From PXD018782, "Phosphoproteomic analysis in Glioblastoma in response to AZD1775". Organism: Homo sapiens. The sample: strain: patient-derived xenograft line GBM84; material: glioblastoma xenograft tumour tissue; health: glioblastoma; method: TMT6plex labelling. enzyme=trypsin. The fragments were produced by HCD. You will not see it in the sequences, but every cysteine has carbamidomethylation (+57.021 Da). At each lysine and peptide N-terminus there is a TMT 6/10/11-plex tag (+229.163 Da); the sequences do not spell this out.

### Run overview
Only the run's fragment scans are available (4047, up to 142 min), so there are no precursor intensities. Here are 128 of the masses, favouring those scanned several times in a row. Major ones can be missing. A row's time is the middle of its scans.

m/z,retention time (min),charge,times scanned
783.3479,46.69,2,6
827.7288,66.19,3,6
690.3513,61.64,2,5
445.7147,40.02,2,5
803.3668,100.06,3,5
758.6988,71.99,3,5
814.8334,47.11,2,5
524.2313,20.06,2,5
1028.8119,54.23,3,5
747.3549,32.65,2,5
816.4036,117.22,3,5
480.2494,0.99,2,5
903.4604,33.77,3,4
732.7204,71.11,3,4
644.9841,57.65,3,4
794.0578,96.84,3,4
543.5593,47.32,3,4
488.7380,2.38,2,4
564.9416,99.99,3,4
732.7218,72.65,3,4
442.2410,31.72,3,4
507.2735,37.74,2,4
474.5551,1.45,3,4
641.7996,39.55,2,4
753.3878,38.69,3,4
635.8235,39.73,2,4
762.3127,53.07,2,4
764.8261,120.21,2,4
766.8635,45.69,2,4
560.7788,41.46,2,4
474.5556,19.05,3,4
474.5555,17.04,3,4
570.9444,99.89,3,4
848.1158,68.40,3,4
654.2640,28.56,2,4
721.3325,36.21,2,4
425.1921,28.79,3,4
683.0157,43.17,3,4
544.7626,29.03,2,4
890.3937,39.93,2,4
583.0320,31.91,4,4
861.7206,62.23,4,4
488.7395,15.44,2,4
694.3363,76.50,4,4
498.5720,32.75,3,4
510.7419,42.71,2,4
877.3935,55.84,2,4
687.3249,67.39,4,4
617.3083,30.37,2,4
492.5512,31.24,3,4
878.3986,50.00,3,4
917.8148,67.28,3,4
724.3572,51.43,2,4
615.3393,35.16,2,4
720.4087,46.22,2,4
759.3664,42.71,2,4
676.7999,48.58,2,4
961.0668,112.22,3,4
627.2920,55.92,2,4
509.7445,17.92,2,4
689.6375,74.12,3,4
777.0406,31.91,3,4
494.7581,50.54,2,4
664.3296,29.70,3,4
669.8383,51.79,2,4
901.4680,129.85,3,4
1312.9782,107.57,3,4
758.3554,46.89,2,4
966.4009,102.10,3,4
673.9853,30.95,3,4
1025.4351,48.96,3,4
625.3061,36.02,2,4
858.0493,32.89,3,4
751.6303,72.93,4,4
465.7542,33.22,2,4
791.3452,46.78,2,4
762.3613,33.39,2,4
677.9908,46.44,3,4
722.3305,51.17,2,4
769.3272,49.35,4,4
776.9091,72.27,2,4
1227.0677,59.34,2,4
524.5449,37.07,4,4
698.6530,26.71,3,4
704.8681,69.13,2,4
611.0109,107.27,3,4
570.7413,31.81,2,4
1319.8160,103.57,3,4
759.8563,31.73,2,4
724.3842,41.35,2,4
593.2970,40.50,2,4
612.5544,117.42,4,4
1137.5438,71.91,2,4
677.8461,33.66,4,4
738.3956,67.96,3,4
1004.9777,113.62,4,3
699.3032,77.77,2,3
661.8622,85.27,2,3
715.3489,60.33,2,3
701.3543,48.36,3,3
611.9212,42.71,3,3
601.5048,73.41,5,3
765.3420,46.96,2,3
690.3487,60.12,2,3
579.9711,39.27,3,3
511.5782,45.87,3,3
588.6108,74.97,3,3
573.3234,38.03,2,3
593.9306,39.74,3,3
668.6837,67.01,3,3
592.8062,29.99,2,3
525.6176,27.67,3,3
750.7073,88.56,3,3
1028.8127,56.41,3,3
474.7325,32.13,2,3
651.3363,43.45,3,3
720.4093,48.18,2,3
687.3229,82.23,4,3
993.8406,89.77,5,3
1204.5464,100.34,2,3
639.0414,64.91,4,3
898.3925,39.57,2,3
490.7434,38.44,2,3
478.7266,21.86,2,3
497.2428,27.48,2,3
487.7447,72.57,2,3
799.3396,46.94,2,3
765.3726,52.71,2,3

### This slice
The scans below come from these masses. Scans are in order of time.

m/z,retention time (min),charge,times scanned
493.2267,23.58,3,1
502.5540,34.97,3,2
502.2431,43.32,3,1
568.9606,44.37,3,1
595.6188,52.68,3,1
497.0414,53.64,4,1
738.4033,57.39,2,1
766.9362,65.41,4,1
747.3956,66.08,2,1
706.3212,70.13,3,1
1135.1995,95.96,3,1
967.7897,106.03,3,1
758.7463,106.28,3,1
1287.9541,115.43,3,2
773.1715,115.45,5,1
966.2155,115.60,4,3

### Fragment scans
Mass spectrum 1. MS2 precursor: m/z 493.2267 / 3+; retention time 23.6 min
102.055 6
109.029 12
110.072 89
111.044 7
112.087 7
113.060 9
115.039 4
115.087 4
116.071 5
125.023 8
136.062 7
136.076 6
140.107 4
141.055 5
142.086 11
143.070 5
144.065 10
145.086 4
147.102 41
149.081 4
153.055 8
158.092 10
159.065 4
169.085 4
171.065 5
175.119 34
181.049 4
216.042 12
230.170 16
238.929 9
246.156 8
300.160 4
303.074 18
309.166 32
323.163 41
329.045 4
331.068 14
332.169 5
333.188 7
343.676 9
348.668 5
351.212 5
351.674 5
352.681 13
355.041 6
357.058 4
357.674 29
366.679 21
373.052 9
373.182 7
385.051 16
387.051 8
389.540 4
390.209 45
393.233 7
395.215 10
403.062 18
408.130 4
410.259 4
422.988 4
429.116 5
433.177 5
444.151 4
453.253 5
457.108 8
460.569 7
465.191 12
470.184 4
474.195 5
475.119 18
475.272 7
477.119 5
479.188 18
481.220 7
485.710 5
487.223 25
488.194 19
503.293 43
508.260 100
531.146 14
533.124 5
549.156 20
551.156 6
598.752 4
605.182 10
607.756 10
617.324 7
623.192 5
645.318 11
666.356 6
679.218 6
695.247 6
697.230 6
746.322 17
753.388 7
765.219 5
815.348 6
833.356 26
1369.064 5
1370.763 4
Peak assignments: imm H at 110.072, imm R-NH3 at 112.087, imm Y at 136.076, y1-NH3+ at 158.092, y1+ at 175.119, imm Y(ph) at 216.042, whole tag at 230.170, y2+ at 246.156, internal SY(ph)-CO at 303.074, b3++ at 323.163, internal SY(ph) at 331.068, y3+ at 333.188, b4-H2O++ at 357.674, b4++ at 366.679, y4-NH3+ at 373.182, y4+ at 390.209, b1+ at 393.233, internal SY(ph)L at 444.151, p-H3PO4+++ at 460.569, b5-H2O++ at 479.188, y8++ at 485.710, p-H2O+++ at 487.223, b5++ at 488.194, y5+ at 503.293, b2+ at 508.260, b8-H2O++ at 607.756, a3+ at 617.324, b3+ at 645.318, y6+ at 746.322, y7-H2O+ at 815.348, y7+ at 833.356
Peptide call: YDHSY(ph)LGSAR
Conf.: very high, 99%

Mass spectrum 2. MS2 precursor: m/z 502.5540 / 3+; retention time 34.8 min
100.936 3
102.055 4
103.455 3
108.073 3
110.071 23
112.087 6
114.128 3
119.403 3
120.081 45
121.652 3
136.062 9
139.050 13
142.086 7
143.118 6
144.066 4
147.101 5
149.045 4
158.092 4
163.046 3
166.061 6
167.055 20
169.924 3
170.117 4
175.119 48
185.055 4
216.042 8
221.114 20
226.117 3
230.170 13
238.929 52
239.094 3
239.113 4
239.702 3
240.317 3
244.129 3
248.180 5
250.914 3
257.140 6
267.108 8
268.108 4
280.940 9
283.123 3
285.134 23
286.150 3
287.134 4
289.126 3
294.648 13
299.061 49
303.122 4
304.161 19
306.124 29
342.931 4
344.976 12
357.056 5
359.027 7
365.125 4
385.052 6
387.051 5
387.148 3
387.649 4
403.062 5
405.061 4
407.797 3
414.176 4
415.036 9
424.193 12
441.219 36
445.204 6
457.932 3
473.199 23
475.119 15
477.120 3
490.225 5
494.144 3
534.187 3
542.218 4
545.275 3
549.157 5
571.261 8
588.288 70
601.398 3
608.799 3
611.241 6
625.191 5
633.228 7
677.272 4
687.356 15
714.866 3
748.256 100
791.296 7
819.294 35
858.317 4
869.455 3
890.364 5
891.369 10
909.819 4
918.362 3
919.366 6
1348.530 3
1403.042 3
Peak assignments: imm E at 102.055, imm H at 110.071, imm R-NH3 at 112.087, imm F at 120.081, y1-NH3+ at 158.092, y1+ at 175.119, imm Y(ph) at 216.042, y3++ at 221.114, whole tag at 230.170, internal HE-CO at 239.113, internal FH-CO at 257.140, internal HE at 267.108, internal FH at 285.134, y2-H2O+ at 286.150, y2-NH3+ at 287.134, y4++ at 294.648, y2+ at 304.161, internal FHE at 414.176, y3-NH3+ at 424.193, y3+ at 441.219, a1+ at 445.204, b1+ at 473.199, y4-NH3+ at 571.261, y4+ at 588.288, b2+ at 633.228, y5+ at 687.356, b3+ at 748.256, a4+ at 791.296, b4+ at 819.294, a5+ at 890.364, b5+ at 918.362
Peptide call: Y(ph)CDAVFHER
Conf.: very high, 99%

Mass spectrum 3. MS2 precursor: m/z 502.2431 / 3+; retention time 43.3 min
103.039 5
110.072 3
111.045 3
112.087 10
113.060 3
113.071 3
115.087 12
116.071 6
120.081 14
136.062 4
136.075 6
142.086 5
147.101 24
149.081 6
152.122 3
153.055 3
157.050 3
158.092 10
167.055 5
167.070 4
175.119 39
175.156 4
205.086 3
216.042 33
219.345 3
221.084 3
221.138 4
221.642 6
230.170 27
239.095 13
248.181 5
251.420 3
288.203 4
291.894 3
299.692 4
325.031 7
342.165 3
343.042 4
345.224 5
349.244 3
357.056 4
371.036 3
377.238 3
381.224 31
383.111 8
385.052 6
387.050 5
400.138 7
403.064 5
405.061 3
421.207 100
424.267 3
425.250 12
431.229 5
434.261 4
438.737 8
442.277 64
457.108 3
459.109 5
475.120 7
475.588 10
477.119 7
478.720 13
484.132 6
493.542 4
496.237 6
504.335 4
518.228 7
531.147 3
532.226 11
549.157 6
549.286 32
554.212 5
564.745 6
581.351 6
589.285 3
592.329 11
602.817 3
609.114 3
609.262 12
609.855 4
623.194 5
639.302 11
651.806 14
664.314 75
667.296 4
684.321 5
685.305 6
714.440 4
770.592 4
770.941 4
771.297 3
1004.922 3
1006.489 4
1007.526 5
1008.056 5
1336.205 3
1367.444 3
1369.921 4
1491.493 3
Peak assignments: imm R-NH3 at 112.087, imm F at 120.081, imm Y at 136.075, y1-NH3+ at 158.092, y1+ at 175.119, imm Y(ph) at 216.042, y4++ at 221.642, whole tag at 230.170, y2+ at 288.203, y5++ at 299.692, y3+ at 345.224, a1+ at 349.244, b1+ at 377.238, internal Y(ph)R at 400.138, y6++ at 421.207, y4-H2O+ at 424.267, y4-NH3+ at 425.250, b2+ at 434.261, y4+ at 442.277, y7++ at 478.720, p-H2O+++ at 496.237, b6++ at 532.226, b3+ at 549.286, internal Y(ph)RPG at 554.212, y9++ at 564.745, y5-NH3+ at 581.351, b8++ at 609.262, b4+ at 664.314
Peptide call: FGDDY(ph)RPGLR
Conf.: very high, 99%

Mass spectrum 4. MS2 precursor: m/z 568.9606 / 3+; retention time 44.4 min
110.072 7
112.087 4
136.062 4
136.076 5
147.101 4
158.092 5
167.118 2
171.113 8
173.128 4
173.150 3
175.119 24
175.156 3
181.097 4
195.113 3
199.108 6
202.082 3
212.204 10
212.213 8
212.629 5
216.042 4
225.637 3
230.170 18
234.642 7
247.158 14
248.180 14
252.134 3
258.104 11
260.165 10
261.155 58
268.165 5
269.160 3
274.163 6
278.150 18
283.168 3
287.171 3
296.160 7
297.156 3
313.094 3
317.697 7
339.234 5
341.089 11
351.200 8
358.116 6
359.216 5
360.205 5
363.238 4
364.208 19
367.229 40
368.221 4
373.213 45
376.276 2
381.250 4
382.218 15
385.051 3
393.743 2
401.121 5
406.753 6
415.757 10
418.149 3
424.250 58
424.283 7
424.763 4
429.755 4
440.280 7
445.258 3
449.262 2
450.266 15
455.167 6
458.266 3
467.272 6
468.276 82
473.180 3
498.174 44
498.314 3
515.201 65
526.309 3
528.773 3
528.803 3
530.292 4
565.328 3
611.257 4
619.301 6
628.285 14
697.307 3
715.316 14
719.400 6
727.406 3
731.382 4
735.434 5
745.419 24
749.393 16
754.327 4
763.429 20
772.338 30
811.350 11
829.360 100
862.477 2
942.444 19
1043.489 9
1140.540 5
Peak assignments: imm H at 110.072, imm R-NH3 at 112.087, imm Y at 136.076, y1-NH3+ at 158.092, internal PP-CO at 167.118, internal IG at 171.113, y1+ at 175.119, internal TP-H2O at 181.097, internal PP at 195.113, internal TP at 199.108, internal GGS at 202.082, imm Y(ph) at 216.042, b2-H2O++ at 225.637, whole tag at 230.170, b2++ at 234.642, y3++ at 258.104, b3-H2O++ at 274.163, internal TPP-H2O at 278.150, b3++ at 283.168, internal TPP at 296.160, internal PY(ph)-CO at 313.094, a1+ at 339.234, internal PY(ph) at 341.089, b1+ at 367.229, b5-H2O++ at 373.213, b5++ at 382.218, y2-NH3+ at 401.121, y2+ at 418.149, b6-H2O++ at 429.755, a2+ at 440.280, b2-H2O+ at 450.266, b7-H2O++ at 458.266, b7++ at 467.272, b2+ at 468.276, y3-NH3+ at 498.174, y3+ at 515.201, b9-H2O++ at 530.292, b3+ at 565.328, y4-NH3+ at 611.257, y11++ at 619.301, y4+ at 628.285, y5-H2O+ at 697.307, y5+ at 715.316, a5+ at 735.434, b5-H2O+ at 745.419, y6-H2O+ at 754.327, b5+ at 763.429, y6+ at 772.338, y7-H2O+ at 811.350, y7+ at 829.360, y8+ at 942.444, y9+ at 1043.489, y10+ at 1140.540
Peptide call: HTPPTIGGSLPY(ph)R
Conf.: very high, 99%

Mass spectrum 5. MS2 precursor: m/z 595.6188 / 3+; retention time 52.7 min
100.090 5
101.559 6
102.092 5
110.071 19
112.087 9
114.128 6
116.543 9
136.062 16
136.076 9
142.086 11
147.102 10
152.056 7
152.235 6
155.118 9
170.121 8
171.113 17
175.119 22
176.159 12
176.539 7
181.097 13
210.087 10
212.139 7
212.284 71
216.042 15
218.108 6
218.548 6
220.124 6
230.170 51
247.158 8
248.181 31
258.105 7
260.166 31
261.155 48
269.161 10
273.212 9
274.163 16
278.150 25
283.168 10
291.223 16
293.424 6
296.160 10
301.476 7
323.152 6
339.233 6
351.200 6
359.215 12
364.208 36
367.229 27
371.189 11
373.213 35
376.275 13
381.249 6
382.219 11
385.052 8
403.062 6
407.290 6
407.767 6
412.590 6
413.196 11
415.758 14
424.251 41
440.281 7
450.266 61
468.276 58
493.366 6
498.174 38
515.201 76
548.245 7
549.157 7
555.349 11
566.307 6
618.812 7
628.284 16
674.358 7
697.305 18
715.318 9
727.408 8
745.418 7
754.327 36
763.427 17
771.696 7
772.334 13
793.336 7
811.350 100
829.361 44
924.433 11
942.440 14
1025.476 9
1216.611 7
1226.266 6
Compared with scan 4, the neutral mass is about 79.97 Da heavier. Recurring here: that scan's y1+, y3+, y3++, y4+, y5+, y6+, y7+ and y8+.
Peak assignments: imm H at 110.071, imm R-NH3 at 112.087, imm Y at 136.076, internal IG at 171.113, y1+ at 175.119, imm Y(ph) at 216.042, whole tag at 230.170, y3++ at 258.105, b3-H2O++ at 274.163, internal TPP-H2O at 278.150, b3++ at 283.168, internal TPP at 296.160, a1+ at 339.233, b1+ at 367.229, b5-H3PO4++ at 373.213, b5-H2O++ at 413.196, a2+ at 440.281, b2-H2O+ at 450.266, b2+ at 468.276, y3-NH3+ at 498.174, y3+ at 515.201, y4+ at 628.284, y5-H2O+ at 697.305, y5+ at 715.318, b5-H3PO4+ at 745.418, y6-H2O+ at 754.327, y6+ at 772.334, y7-H2O+ at 811.350, y7+ at 829.361, y8-H2O+ at 924.433, y8+ at 942.440, y9-H3PO4+ at 1025.476
Peptide call: HTPPT(ph)IGGSLPY(ph)R
Conf.: moderate, 75%
Next best: HT(ph)PPTIGGSLPY(ph)R (very low, 15%); HTPPTIGGS(ph)LPY(ph)R (very low, 5%)
Too few site-determining ions to place the modification firmly.

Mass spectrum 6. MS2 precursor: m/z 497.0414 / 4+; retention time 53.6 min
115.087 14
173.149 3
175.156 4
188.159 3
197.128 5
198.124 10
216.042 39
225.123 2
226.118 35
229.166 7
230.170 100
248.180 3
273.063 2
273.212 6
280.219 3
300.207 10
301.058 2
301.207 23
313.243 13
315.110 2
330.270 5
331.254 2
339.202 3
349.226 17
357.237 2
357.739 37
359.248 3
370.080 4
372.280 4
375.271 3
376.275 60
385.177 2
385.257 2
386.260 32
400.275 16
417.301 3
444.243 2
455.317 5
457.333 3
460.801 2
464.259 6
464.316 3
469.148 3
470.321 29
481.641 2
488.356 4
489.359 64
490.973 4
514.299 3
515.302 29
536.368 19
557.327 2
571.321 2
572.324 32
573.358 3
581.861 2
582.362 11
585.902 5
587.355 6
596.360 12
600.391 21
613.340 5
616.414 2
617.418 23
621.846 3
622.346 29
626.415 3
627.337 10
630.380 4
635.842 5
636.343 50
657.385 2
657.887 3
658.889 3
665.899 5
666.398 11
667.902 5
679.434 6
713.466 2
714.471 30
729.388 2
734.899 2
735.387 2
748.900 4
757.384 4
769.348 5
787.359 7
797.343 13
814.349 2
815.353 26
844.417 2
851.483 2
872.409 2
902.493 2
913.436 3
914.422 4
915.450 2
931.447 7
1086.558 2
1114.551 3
Peak assignments: internal PQ-CO at 198.124, imm Y(ph) at 216.042, internal PQ at 226.118, whole tag at 230.170, internal GY(ph)-CO at 273.063, a1+ at 273.212, internal GY(ph) at 301.058, b1+ at 301.207, internal PQI at 339.202, y4-NH3++ at 349.226, y4++ at 357.739, y1-NH3+ at 359.248, a2+ at 372.280, y1+ at 376.275, b2+ at 400.275, internal KP at 455.317, internal VK at 457.333, y2+ at 489.359, b3+ at 515.302, y5++ at 536.368, b4+ at 572.324, y6++ at 585.902, y3-NH3+ at 600.391, y3+ at 617.418, b7-H2O++ at 627.337, b7++ at 636.343, y4+ at 714.471, b9++ at 748.900, internal GY(ph)VK at 757.384, a5+ at 787.359, b5-H2O+ at 797.343, b5+ at 815.353, b6+ at 914.422
Peptide call: AVDGY(ph)VKPQIK
Conf.: very high, 99%

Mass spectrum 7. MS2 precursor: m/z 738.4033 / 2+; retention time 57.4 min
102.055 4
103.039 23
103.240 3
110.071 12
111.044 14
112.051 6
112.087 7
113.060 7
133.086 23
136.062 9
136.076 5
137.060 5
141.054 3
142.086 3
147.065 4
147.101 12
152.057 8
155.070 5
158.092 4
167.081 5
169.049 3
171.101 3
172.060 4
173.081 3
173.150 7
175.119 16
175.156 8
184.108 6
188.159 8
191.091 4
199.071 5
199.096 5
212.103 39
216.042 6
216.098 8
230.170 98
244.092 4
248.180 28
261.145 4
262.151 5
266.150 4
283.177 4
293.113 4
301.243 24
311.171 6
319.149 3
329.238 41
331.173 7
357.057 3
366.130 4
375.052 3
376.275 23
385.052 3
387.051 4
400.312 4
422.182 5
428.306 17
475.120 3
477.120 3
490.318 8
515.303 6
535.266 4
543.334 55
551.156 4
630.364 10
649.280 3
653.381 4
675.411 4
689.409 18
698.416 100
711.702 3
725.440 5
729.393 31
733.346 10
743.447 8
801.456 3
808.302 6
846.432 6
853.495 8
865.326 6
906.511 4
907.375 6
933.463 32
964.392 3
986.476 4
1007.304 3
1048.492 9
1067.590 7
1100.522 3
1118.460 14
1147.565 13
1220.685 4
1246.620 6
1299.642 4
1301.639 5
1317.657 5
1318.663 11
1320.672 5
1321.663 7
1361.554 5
Peak assignments: imm Y at 136.076, imm Y(ph) at 216.042, whole tag at 230.170, a1+ at 301.243, b1+ at 329.238, y1+ at 376.275, a2+ at 400.312, b2+ at 428.306, y2+ at 490.318, b3+ at 543.334, b4+ at 630.364, p-H3PO4++ at 689.409, b5-H2O+ at 725.440, p-H2O++ at 729.393, y3+ at 733.346, b5+ at 743.447, y4+ at 846.432, y5+ at 933.463, b6+ at 986.476, y6+ at 1048.492, b7+ at 1100.522, y7+ at 1147.565
Peptide call: VVDSLY(ph)NK
Conf.: very high, 99%

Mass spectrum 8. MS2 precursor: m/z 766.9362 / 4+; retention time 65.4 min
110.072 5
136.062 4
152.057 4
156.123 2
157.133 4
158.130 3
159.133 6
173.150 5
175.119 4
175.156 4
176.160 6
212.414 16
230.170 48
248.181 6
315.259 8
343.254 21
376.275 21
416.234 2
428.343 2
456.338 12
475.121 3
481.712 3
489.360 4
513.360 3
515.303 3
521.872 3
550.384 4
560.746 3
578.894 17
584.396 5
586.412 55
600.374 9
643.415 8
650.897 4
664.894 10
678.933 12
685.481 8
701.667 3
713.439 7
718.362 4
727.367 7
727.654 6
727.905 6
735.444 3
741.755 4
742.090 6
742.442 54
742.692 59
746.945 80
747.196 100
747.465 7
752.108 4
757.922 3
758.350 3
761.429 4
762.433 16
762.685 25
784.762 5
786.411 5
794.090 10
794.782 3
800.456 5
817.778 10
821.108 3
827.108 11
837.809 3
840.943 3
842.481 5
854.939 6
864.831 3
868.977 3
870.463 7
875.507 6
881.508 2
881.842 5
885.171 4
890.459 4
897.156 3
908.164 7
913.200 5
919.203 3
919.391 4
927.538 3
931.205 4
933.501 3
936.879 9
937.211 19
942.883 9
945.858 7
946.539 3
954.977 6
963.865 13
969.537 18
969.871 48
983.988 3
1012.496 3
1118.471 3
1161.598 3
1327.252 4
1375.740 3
Peak assignments: imm H at 110.072, whole tag at 230.170, a1+ at 315.259, b1+ at 343.254, y1+ at 376.275, a2+ at 428.343, b2+ at 456.338, y2+ at 489.360, b3+ at 513.360, y5++ at 521.872, y6++ at 550.384, y7++ at 578.894, b4+ at 584.396, y3+ at 586.412, b7++ at 600.374, y8++ at 643.415, b8++ at 664.894, y9++ at 678.933, y4+ at 685.481, b5+ at 713.439, y13+++ at 741.755, y13+++ iso1 at 742.090, p-H3PO4++++ at 742.442, p-H3PO4++++ iso1 at 742.692, y10++ at 747.465, p-H2O++++ at 762.433, p-NH3++++ at 762.685, y14+++ at 784.762, b9++ at 786.411, b15+++ at 794.090, b16+++ at 827.108, b6+ at 842.481, b10++ at 854.939, y11++ at 868.977, y17+++ at 870.463, b11++ at 890.459, b18+++ at 897.156, y18+++ at 908.164, y12++ at 933.501, b12++ at 954.977
Peptide call: LLGAEEKEY(ph)HAEGGKVPIK
Conf.: very high, 99%

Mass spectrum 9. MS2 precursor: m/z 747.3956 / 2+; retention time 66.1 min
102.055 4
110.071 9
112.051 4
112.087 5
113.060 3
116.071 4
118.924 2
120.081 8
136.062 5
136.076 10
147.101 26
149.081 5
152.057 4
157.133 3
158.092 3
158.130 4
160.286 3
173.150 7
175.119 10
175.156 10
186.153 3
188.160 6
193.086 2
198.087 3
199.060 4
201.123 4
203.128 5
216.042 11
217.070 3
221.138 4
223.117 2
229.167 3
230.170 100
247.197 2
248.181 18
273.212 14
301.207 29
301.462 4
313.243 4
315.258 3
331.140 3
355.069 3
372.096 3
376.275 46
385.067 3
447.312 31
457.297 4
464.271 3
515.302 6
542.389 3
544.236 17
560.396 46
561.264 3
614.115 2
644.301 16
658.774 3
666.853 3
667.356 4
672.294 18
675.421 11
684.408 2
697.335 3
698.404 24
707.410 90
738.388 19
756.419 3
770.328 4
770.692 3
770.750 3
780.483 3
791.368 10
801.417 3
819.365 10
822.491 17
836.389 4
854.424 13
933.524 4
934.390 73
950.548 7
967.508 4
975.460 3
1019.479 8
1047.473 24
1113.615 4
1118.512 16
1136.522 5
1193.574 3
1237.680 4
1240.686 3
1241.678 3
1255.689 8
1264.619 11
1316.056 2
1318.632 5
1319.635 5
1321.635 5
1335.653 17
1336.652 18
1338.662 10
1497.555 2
Peak assignments: imm F at 120.081, imm Y at 136.076, imm Y(ph) at 216.042, whole tag at 230.170, a1+ at 273.212, b1+ at 301.207, internal Y(ph)Q at 372.096, y1+ at 376.275, y2+ at 447.312, y3-H2O+ at 542.389, b2+ at 544.236, y3+ at 560.396, a3+ at 644.301, b3+ at 672.294, y4+ at 675.421, p-H3PO4++ at 698.404, p-H2O++ at 738.388, a4+ at 791.368, b4+ at 819.365, y5+ at 822.491, y6-NH3+ at 933.524, b5+ at 934.390, y6+ at 950.548, a6+ at 1019.479, b6+ at 1047.473, b7+ at 1118.512, y7+ at 1193.574
Peptide call: AY(ph)QFDIAK
Conf.: very high, 99%

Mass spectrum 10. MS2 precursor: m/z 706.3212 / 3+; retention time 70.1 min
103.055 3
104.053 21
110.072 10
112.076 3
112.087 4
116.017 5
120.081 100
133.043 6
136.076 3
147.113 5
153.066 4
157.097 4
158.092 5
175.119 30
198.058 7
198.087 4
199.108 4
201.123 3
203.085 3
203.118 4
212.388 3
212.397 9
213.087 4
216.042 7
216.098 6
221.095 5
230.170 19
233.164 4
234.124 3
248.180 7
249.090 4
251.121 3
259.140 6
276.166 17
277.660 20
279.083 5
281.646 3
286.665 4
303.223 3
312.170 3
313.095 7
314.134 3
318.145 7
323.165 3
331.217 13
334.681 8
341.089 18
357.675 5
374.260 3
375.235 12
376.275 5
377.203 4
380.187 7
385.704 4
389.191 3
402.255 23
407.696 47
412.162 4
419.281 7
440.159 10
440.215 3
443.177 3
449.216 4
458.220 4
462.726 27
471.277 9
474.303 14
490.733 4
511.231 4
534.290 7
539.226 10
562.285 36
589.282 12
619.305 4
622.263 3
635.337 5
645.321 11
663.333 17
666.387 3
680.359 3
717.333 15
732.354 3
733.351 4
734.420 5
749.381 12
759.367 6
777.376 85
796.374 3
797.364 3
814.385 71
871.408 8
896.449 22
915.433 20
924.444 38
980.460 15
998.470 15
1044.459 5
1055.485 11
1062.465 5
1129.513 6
Peak assignments: imm M at 104.053, imm R-NH3 at 112.087, imm F at 120.081, imm C(cam) at 133.043, imm Y at 136.076, y1-NH3+ at 158.092, y1+ at 175.119, internal TN-H2O at 198.087, internal TP at 199.108, internal VT at 201.123, imm Y(ph) at 216.042, internal TN at 216.098, internal M(ox)T-CO at 221.095, whole tag at 230.170, internal M(ox)T at 249.090, y2-NH3+ at 259.140, y2+ at 276.166, internal MM(ox) at 279.083, a1+ at 303.223, internal PY(ph)-CO at 313.095, b1+ at 331.217, internal PY(ph) at 341.089, a2+ at 374.260, y3+ at 375.235, b2+ at 402.255, y6++ at 407.696, internal PY(ph)V at 440.159, y7-H2O++ at 449.216, y7++ at 458.220, y4+ at 474.303, a3+ at 534.290, internal PY(ph)VV at 539.226, b3+ at 562.285, a4+ at 635.337, b4-H2O+ at 645.321, b4+ at 663.333, y5+ at 717.333, a5+ at 749.381, b5-H2O+ at 759.367, b5+ at 777.376, y6-H2O+ at 796.374, y6-NH3+ at 797.364, y6+ at 814.385, a6+ at 896.449, y7+ at 915.433, b6+ at 924.444, y8-CH4SO+ at 998.470, y8-H2O+ at 1044.459, b7+ at 1055.485, y8+ at 1062.465, y9-CH4SO+ at 1129.513
Peptide call: TACTNFMM(ox)TPY(ph)VVTR
Conf.: very high, 99%

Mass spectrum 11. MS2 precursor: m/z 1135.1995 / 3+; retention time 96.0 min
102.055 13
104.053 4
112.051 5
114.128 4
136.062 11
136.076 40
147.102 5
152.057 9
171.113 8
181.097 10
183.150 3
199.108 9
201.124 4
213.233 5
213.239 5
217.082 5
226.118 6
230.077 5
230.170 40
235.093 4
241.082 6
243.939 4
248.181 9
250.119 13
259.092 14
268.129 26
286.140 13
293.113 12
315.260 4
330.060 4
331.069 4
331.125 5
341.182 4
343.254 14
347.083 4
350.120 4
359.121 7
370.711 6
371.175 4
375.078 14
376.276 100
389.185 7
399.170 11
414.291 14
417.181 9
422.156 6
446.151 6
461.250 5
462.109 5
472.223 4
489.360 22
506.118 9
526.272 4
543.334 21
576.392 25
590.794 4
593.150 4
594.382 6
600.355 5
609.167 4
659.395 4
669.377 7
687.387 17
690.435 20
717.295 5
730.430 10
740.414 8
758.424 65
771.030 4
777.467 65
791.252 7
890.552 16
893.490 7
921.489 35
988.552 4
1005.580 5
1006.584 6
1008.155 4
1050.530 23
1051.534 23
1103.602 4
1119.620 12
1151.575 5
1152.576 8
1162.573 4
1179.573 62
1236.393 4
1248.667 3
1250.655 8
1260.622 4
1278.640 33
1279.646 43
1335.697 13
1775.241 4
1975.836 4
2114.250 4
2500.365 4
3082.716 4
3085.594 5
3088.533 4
Peak assignments: imm E at 102.055, imm M at 104.053, imm Y at 136.076, internal PT-CO at 171.113, internal PT-H2O at 181.097, internal PT at 199.108, internal IS at 201.124, internal SE at 217.082, internal ND at 230.077, whole tag at 230.170, internal EE-H2O at 241.082, internal EE at 259.092, internal PTS-H2O at 268.129, internal PTS at 286.140, internal YE at 293.113, a1+ at 315.260, internal Y(ph)S at 331.069, internal SEN at 331.125, b1+ at 343.254, internal MY(ph)-CO at 347.083, internal SMM at 350.120, internal END at 359.121, internal MY(ph) at 375.078, y1+ at 376.276, b2+ at 414.291, internal PTSM at 417.181, internal YEE at 422.156, internal SEND at 446.151, internal MY(ph)S at 462.109, y2+ at 489.360, internal MMY(ph) at 506.118, b3+ at 543.334, y3+ at 576.392, internal SMMY(ph) at 593.150, b4+ at 600.355, a5+ at 659.395, b5-H2O+ at 669.377, b5+ at 687.387, y4+ at 690.435, a6+ at 730.430, b6-H2O+ at 740.414, b6+ at 758.424, y5+ at 777.467, internal PTSMMY(ph) at 791.252, y6+ at 890.552, a7+ at 893.490, b7+ at 921.489, y7-NH3+ at 988.552, y7+ at 1005.580, y7+ iso1 at 1006.584, b8+ at 1050.530, b8+ iso1 at 1051.534, y8+ at 1119.620, a9+ at 1151.575, a9+ iso1 at 1152.576, b9+ at 1179.573, y9+ at 1248.667, a10+ at 1250.655, b10-H2O+ at 1260.622, b10+ at 1278.640, b10+ iso1 at 1279.646, y10+ at 1335.697
Peptide call: LAEGSAYEEVPTSMMY(ph)SENDISNSIK
Conf.: low, 60%
Next best: LAEGSAYEEVPTS(ph)MMYSENDISNSIK (very low, 20%); LAEGSAYEEVPT(ph)SMMYSENDISNSIK (very low, 15%)
Too few site-determining ions to place the modification firmly.

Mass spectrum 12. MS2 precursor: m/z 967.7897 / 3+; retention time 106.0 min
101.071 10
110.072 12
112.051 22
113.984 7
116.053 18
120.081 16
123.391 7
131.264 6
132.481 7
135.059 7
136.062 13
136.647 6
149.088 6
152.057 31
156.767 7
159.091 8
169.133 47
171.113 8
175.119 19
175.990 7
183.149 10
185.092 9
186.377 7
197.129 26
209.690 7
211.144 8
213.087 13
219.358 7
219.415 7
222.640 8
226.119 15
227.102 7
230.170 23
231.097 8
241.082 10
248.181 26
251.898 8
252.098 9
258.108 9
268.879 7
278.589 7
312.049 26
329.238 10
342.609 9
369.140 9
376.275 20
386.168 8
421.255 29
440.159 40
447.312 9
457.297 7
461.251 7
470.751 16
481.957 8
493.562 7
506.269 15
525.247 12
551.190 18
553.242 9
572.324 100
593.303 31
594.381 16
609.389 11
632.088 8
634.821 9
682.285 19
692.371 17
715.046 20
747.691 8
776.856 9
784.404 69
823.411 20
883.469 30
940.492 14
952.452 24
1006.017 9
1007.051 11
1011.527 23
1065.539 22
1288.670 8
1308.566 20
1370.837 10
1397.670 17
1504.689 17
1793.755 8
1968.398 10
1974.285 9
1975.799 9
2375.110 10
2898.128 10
Peak assignments: imm Q at 101.071, imm F at 120.081, y1+ at 175.119, whole tag at 230.170, b1+ at 329.238, internal GAQE at 386.168, y3+ at 421.255, internal PVY(ph) at 440.159, b3+ at 457.297, internal PVY(ph)I at 553.242, b4+ at 572.324, y5+ at 593.303, internal PVY(ph)IE at 682.285, y6+ at 692.371, b6+ at 784.404, y7+ at 823.411, b7+ at 883.469, b8+ at 940.492, y8+ at 952.452, b9+ at 1011.527, y9+ at 1065.539, y10+ at 1308.566, b12+ at 1397.670, y12+ at 1504.689
Peptide call: VAGDPDVGAQEEPVY(ph)IEMVGDVFR
Conf.: very high, 99%

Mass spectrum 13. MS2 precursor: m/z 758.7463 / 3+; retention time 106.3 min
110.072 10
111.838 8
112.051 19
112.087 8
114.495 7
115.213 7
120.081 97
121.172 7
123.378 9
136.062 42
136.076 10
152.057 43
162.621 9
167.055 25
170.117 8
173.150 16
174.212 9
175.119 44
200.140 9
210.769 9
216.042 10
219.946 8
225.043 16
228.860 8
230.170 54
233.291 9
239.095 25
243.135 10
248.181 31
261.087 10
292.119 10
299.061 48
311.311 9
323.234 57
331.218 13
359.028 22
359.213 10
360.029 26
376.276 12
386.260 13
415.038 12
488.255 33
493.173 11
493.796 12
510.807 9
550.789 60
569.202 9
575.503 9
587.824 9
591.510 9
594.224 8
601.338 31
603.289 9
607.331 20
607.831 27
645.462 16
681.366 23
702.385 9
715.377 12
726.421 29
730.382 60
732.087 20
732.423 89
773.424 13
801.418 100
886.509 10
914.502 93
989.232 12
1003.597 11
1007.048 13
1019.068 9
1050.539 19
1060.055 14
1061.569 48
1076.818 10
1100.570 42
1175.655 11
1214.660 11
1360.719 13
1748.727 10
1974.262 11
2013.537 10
Peak assignments: imm R-NH3 at 112.087, imm F at 120.081, imm Y at 136.076, y1+ at 175.119, imm Y(ph) at 216.042, whole tag at 230.170, internal EL at 243.135, y3++ at 323.234, a1+ at 331.218, b1+ at 359.213, b2+ at 488.255, y6++ at 550.789, internal LPY(ph)D at 569.202, b3+ at 601.338, y7++ at 607.331, y7++ iso1 at 607.831, y3+ at 645.462, a4+ at 702.385, b4+ at 730.382, a5+ at 773.424, b5+ at 801.418, a6+ at 886.509, b6+ at 914.502, b7+ at 1061.569, y6+ at 1100.570, y8+ at 1360.719
Peptide call: EELEALFLPY(ph)DLKR
Conf.: very high, 99%

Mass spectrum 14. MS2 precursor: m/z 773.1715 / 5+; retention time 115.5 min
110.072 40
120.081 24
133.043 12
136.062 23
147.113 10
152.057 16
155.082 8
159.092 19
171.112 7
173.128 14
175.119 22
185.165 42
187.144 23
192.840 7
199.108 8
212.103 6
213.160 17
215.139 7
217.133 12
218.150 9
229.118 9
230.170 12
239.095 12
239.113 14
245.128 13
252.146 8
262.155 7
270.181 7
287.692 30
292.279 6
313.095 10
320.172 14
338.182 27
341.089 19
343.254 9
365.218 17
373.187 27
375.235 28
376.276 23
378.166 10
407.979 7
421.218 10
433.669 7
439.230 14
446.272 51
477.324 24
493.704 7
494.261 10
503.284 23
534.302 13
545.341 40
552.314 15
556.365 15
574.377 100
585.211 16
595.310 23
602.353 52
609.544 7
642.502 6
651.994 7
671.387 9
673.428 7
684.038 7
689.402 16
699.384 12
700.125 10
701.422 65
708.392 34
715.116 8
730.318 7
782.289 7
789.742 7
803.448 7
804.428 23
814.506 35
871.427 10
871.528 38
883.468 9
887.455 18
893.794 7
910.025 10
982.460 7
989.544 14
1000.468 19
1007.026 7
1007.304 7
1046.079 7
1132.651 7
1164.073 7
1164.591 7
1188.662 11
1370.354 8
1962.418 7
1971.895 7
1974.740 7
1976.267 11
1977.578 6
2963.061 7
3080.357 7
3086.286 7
Peak assignments: imm F at 120.081, imm C(cam) at 133.043, imm W at 159.092, whole tag at 230.170, internal VLG at 270.181, y3++ at 287.692, b1+ at 343.254, internal PFQ at 373.187, y1+ at 376.276, y2+ at 477.324, b2+ at 503.284, y3-H2O+ at 556.365, y3+ at 574.377, internal PY(ph)PF at 585.211, b3+ at 602.353, y4-H2O+ at 671.387, a4+ at 673.428, y4+ at 689.402, b4+ at 701.422, internal PYGPEW at 730.318, y5+ at 804.428, b5+ at 814.506, b6+ at 871.528, b9+ at 1188.662
Peptide call: LCVVLGPYGPEWQENPY(ph)PFQCTIDDPTK
Conf.: moderate, 75%
Next best: LCVVLGPYGPEWQENPYPFQCT(ph)IDDPTK (very low, 10%); LCVVLGPY(ph)GPEWQENPYPFQCTIDDPTK (very low, 5%)
Too few site-determining ions to place the modification firmly.

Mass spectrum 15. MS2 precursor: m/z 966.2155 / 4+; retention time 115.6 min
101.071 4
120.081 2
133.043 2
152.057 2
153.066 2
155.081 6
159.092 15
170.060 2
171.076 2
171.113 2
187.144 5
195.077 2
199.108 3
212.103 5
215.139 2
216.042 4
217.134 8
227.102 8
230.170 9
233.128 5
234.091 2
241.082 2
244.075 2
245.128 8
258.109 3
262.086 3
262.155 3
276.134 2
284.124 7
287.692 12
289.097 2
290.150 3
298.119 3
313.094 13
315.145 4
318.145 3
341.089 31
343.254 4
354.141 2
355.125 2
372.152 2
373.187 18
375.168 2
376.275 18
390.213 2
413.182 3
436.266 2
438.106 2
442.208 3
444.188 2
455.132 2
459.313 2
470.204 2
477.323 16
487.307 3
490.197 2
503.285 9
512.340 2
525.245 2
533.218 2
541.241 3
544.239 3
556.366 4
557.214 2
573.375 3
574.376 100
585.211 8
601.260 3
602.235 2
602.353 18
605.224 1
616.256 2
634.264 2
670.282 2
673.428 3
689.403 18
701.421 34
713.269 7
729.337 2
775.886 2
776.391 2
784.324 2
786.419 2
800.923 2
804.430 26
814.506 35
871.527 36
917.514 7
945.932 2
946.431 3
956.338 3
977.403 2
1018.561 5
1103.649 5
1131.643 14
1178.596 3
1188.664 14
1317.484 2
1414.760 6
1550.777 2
Peak assignments: imm Q at 101.071, imm F at 120.081, imm C(cam) at 133.043, internal GP at 155.081, imm W at 159.092, internal LG at 171.113, internal TI-CO at 187.144, internal PT at 199.108, internal NP at 212.103, internal TI at 215.139, imm Y(ph) at 216.042, internal PF-CO at 217.134, internal PE at 227.102, whole tag at 230.170, internal CT-CO at 234.091, internal CT-H2O at 244.075, internal PF at 245.128, internal QE at 258.109, internal CT at 262.086, internal FQ at 276.134, internal GPE at 284.124, y3++ at 287.692, internal QC at 289.097, internal PY(ph)-CO at 313.094, internal WQ at 315.145, internal GPY at 318.145, internal PY(ph) at 341.089, b1+ at 343.254, internal QEN-H2O at 354.141, internal QEN at 372.152, internal PFQ at 373.187, internal CTI at 375.168, y1+ at 376.275, internal PEW at 413.182, internal EWQ at 444.188, internal NPY(ph) at 455.132, y2-H2O+ at 459.313, internal GPEW at 470.204, y2+ at 477.323, internal CTID at 490.197, b2+ at 503.285, internal PFQC at 533.218, internal PEWQ at 541.241, internal PYGPE at 544.239, y3-H2O+ at 556.366, y3+ at 574.376, internal PY(ph)PF at 585.211, b3+ at 602.353, internal PFQCT at 634.264, internal PEWQE at 670.282, a4+ at 673.428, y4+ at 689.403, b4+ at 701.421, internal PY(ph)PFQ at 713.269, y11++ at 775.886, y11++ iso1 at 776.391, internal PEWQEN at 784.324, y5-H2O+ at 786.419, y5+ at 804.430, b5+ at 814.506, b6+ at 871.527, y6+ at 917.514, y13++ at 945.932, y13++ iso1 at 946.431, y7+ at 1018.561, a8+ at 1103.649, b8+ at 1131.643, y8+ at 1178.596, b9+ at 1188.664, b11+ at 1414.760, y11+ at 1550.777
Peptide call: LCVVLGPYGPEWQENPY(ph)PFQCTIDDPTK
Conf.: very high, 99%

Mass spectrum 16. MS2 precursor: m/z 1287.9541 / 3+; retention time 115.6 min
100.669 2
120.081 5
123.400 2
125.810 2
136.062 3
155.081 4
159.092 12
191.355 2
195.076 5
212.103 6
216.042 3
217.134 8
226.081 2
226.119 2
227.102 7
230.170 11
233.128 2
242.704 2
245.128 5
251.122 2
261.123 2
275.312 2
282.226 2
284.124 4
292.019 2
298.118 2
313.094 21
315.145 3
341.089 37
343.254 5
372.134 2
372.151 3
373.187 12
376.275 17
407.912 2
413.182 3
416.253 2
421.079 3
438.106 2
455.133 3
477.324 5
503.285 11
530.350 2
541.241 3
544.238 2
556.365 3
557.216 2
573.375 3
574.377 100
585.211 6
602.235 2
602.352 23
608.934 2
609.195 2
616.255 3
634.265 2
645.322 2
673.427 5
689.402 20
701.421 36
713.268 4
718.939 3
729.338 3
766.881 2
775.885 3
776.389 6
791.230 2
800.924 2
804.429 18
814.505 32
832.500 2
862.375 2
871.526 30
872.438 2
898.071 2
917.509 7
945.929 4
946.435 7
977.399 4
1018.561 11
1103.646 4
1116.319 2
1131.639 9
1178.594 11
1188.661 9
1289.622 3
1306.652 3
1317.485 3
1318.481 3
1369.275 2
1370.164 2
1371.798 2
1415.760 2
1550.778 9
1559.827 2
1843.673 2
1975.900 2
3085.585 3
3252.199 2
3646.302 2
The same neutral mass as scan 15, in a different charge state and at about the same time. Shared peaks include that scan's y4+, y5+, y6+, y7+, y8+, y11+, y11++ and y13++.
Peak assignments: imm F at 120.081, internal GP at 155.081, imm W at 159.092, internal NP at 212.103, imm Y(ph) at 216.042, internal PF-CO at 217.134, internal PE at 227.102, whole tag at 230.170, internal PY-CO at 233.128, internal PF at 245.128, internal PY at 261.123, internal GPE at 284.124, internal PY(ph)-CO at 313.094, internal WQ at 315.145, internal PY(ph) at 341.089, b1+ at 343.254, internal QEN at 372.151, internal PFQ at 373.187, y1+ at 376.275, internal PEW at 413.182, internal NPY(ph) at 455.133, y2+ at 477.324, b2+ at 503.285, internal PEWQ at 541.241, internal PYGPE at 544.238, y3-H2O+ at 556.365, y3+ at 574.377, internal PY(ph)PF at 585.211, b3+ at 602.352, internal PFQCT at 634.265, y9-NH3++ at 645.322, a4+ at 673.427, y4+ at 689.402, b4+ at 701.421, internal PY(ph)PFQ at 713.268, y11-H2O++ at 766.881, y11++ at 775.885, y5+ at 804.429, b5+ at 814.505, b6+ at 871.526, y6+ at 917.509, y13++ at 945.929, y13++ iso1 at 946.435, y7+ at 1018.561, a8+ at 1103.646, b8+ at 1131.639, y8+ at 1178.594, b9+ at 1188.661, y9-NH3+ at 1289.622, y9+ at 1306.652, y11+ at 1550.778
Peptide call: LCVVLGPYGPEWQENPY(ph)PFQCTIDDPTK
Conf.: very high, 99%

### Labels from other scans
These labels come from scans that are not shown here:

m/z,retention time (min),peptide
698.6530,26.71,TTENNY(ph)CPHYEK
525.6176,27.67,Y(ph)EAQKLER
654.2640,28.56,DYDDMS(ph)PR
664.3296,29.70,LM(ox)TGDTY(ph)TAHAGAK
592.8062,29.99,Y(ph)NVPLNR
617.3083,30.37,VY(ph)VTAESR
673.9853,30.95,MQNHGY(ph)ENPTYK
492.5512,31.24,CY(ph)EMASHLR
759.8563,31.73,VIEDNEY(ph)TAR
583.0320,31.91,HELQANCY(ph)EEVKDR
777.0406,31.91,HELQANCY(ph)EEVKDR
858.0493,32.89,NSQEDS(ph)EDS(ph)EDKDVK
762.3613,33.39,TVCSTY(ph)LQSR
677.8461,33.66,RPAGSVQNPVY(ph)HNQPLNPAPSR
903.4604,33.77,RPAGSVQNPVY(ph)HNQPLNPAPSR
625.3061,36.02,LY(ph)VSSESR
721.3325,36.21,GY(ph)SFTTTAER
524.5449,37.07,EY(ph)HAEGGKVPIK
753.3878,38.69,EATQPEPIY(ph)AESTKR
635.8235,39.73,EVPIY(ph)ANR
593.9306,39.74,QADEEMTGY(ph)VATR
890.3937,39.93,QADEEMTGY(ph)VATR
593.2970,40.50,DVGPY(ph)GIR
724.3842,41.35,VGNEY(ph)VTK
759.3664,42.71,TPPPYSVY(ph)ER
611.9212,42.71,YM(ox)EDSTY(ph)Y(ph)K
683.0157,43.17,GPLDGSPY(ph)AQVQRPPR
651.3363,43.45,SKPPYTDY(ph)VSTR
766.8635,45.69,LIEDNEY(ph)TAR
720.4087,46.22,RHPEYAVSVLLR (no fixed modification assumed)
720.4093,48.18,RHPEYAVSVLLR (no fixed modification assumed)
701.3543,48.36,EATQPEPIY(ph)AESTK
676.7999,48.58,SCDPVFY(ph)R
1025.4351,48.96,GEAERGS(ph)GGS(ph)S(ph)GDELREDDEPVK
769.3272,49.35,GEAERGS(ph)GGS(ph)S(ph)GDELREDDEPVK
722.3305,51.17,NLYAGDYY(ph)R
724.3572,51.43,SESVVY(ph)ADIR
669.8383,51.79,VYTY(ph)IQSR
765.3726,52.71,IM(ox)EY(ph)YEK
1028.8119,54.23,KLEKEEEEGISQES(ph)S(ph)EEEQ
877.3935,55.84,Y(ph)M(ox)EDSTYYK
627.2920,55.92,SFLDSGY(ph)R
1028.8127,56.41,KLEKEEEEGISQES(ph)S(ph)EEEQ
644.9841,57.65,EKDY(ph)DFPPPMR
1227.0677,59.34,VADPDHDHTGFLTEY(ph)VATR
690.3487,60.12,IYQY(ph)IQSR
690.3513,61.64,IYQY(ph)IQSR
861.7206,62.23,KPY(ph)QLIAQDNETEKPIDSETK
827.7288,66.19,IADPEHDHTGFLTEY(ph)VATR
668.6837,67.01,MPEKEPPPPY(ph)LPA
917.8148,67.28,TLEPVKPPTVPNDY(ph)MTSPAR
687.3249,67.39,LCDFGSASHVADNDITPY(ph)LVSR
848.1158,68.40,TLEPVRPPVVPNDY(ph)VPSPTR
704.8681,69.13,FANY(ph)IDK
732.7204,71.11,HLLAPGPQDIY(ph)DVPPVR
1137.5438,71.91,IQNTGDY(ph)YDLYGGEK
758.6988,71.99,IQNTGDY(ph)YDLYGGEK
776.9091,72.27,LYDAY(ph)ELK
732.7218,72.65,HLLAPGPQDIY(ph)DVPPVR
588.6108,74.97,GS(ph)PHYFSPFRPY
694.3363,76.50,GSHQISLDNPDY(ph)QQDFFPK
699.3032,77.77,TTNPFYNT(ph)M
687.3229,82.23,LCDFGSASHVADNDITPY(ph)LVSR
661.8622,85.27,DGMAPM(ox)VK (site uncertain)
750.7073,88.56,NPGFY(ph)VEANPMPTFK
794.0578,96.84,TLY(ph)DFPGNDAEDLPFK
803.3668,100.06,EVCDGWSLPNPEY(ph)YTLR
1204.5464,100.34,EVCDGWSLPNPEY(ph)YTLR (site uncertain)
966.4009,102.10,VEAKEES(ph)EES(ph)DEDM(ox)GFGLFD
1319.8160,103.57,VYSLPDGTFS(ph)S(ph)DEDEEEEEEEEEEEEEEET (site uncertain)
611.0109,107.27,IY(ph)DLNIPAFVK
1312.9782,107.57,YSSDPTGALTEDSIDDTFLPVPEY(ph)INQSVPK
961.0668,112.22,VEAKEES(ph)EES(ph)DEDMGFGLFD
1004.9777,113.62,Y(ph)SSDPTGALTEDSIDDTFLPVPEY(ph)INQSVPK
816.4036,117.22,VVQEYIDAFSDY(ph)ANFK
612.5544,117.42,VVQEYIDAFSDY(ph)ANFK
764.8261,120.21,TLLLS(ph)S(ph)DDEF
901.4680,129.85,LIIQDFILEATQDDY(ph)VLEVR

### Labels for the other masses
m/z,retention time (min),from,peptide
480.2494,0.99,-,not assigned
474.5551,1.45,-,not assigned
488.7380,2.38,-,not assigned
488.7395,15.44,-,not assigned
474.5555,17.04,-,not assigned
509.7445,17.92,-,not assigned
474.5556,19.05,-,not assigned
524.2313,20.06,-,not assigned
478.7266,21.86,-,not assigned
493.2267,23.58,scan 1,YDHSY(ph)LGSAR
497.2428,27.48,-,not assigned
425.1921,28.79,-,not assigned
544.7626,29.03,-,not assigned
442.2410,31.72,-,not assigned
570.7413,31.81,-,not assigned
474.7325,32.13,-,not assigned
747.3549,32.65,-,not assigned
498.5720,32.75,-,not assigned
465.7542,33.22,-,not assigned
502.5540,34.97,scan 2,Y(ph)CDAVFHER
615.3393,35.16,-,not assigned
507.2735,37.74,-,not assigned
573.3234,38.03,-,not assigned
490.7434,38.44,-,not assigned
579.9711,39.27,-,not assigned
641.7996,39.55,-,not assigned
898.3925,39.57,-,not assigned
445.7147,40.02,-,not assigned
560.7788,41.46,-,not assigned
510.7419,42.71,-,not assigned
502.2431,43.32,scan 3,FGDDY(ph)RPGLR
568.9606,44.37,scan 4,HTPPTIGGSLPY(ph)R
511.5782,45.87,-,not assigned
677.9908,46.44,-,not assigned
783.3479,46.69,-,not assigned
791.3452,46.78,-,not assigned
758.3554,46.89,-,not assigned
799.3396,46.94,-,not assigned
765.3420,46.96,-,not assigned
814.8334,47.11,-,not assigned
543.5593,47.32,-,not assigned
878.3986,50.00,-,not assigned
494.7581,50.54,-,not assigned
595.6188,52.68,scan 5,HTPPT(ph)IGGSLPY(ph)R (site uncertain)
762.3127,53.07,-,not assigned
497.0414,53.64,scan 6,AVDGY(ph)VKPQIK
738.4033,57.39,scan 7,VVDSLY(ph)NK
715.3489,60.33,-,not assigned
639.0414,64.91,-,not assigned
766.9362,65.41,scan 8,LLGAEEKEY(ph)HAEGGKVPIK
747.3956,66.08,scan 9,AY(ph)QFDIAK
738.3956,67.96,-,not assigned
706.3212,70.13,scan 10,TACTNFMM(ox)TPY(ph)VVTR
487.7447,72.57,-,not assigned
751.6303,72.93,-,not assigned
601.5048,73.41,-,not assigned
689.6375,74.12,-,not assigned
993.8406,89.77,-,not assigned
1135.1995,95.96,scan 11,LAEGSAYEEVPTSMMY(ph)SENDISNSIK (site uncertain)
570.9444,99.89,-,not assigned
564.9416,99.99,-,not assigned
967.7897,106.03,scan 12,VAGDPDVGAQEEPVY(ph)IEMVGDVFR
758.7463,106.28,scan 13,EELEALFLPY(ph)DLKR
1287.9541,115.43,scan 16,LCVVLGPYGPEWQENPY(ph)PFQCTIDDPTK
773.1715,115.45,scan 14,LCVVLGPYGPEWQENPY(ph)PFQCTIDDPTK (site uncertain)
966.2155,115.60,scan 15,LCVVLGPYGPEWQENPY(ph)PFQCTIDDPTK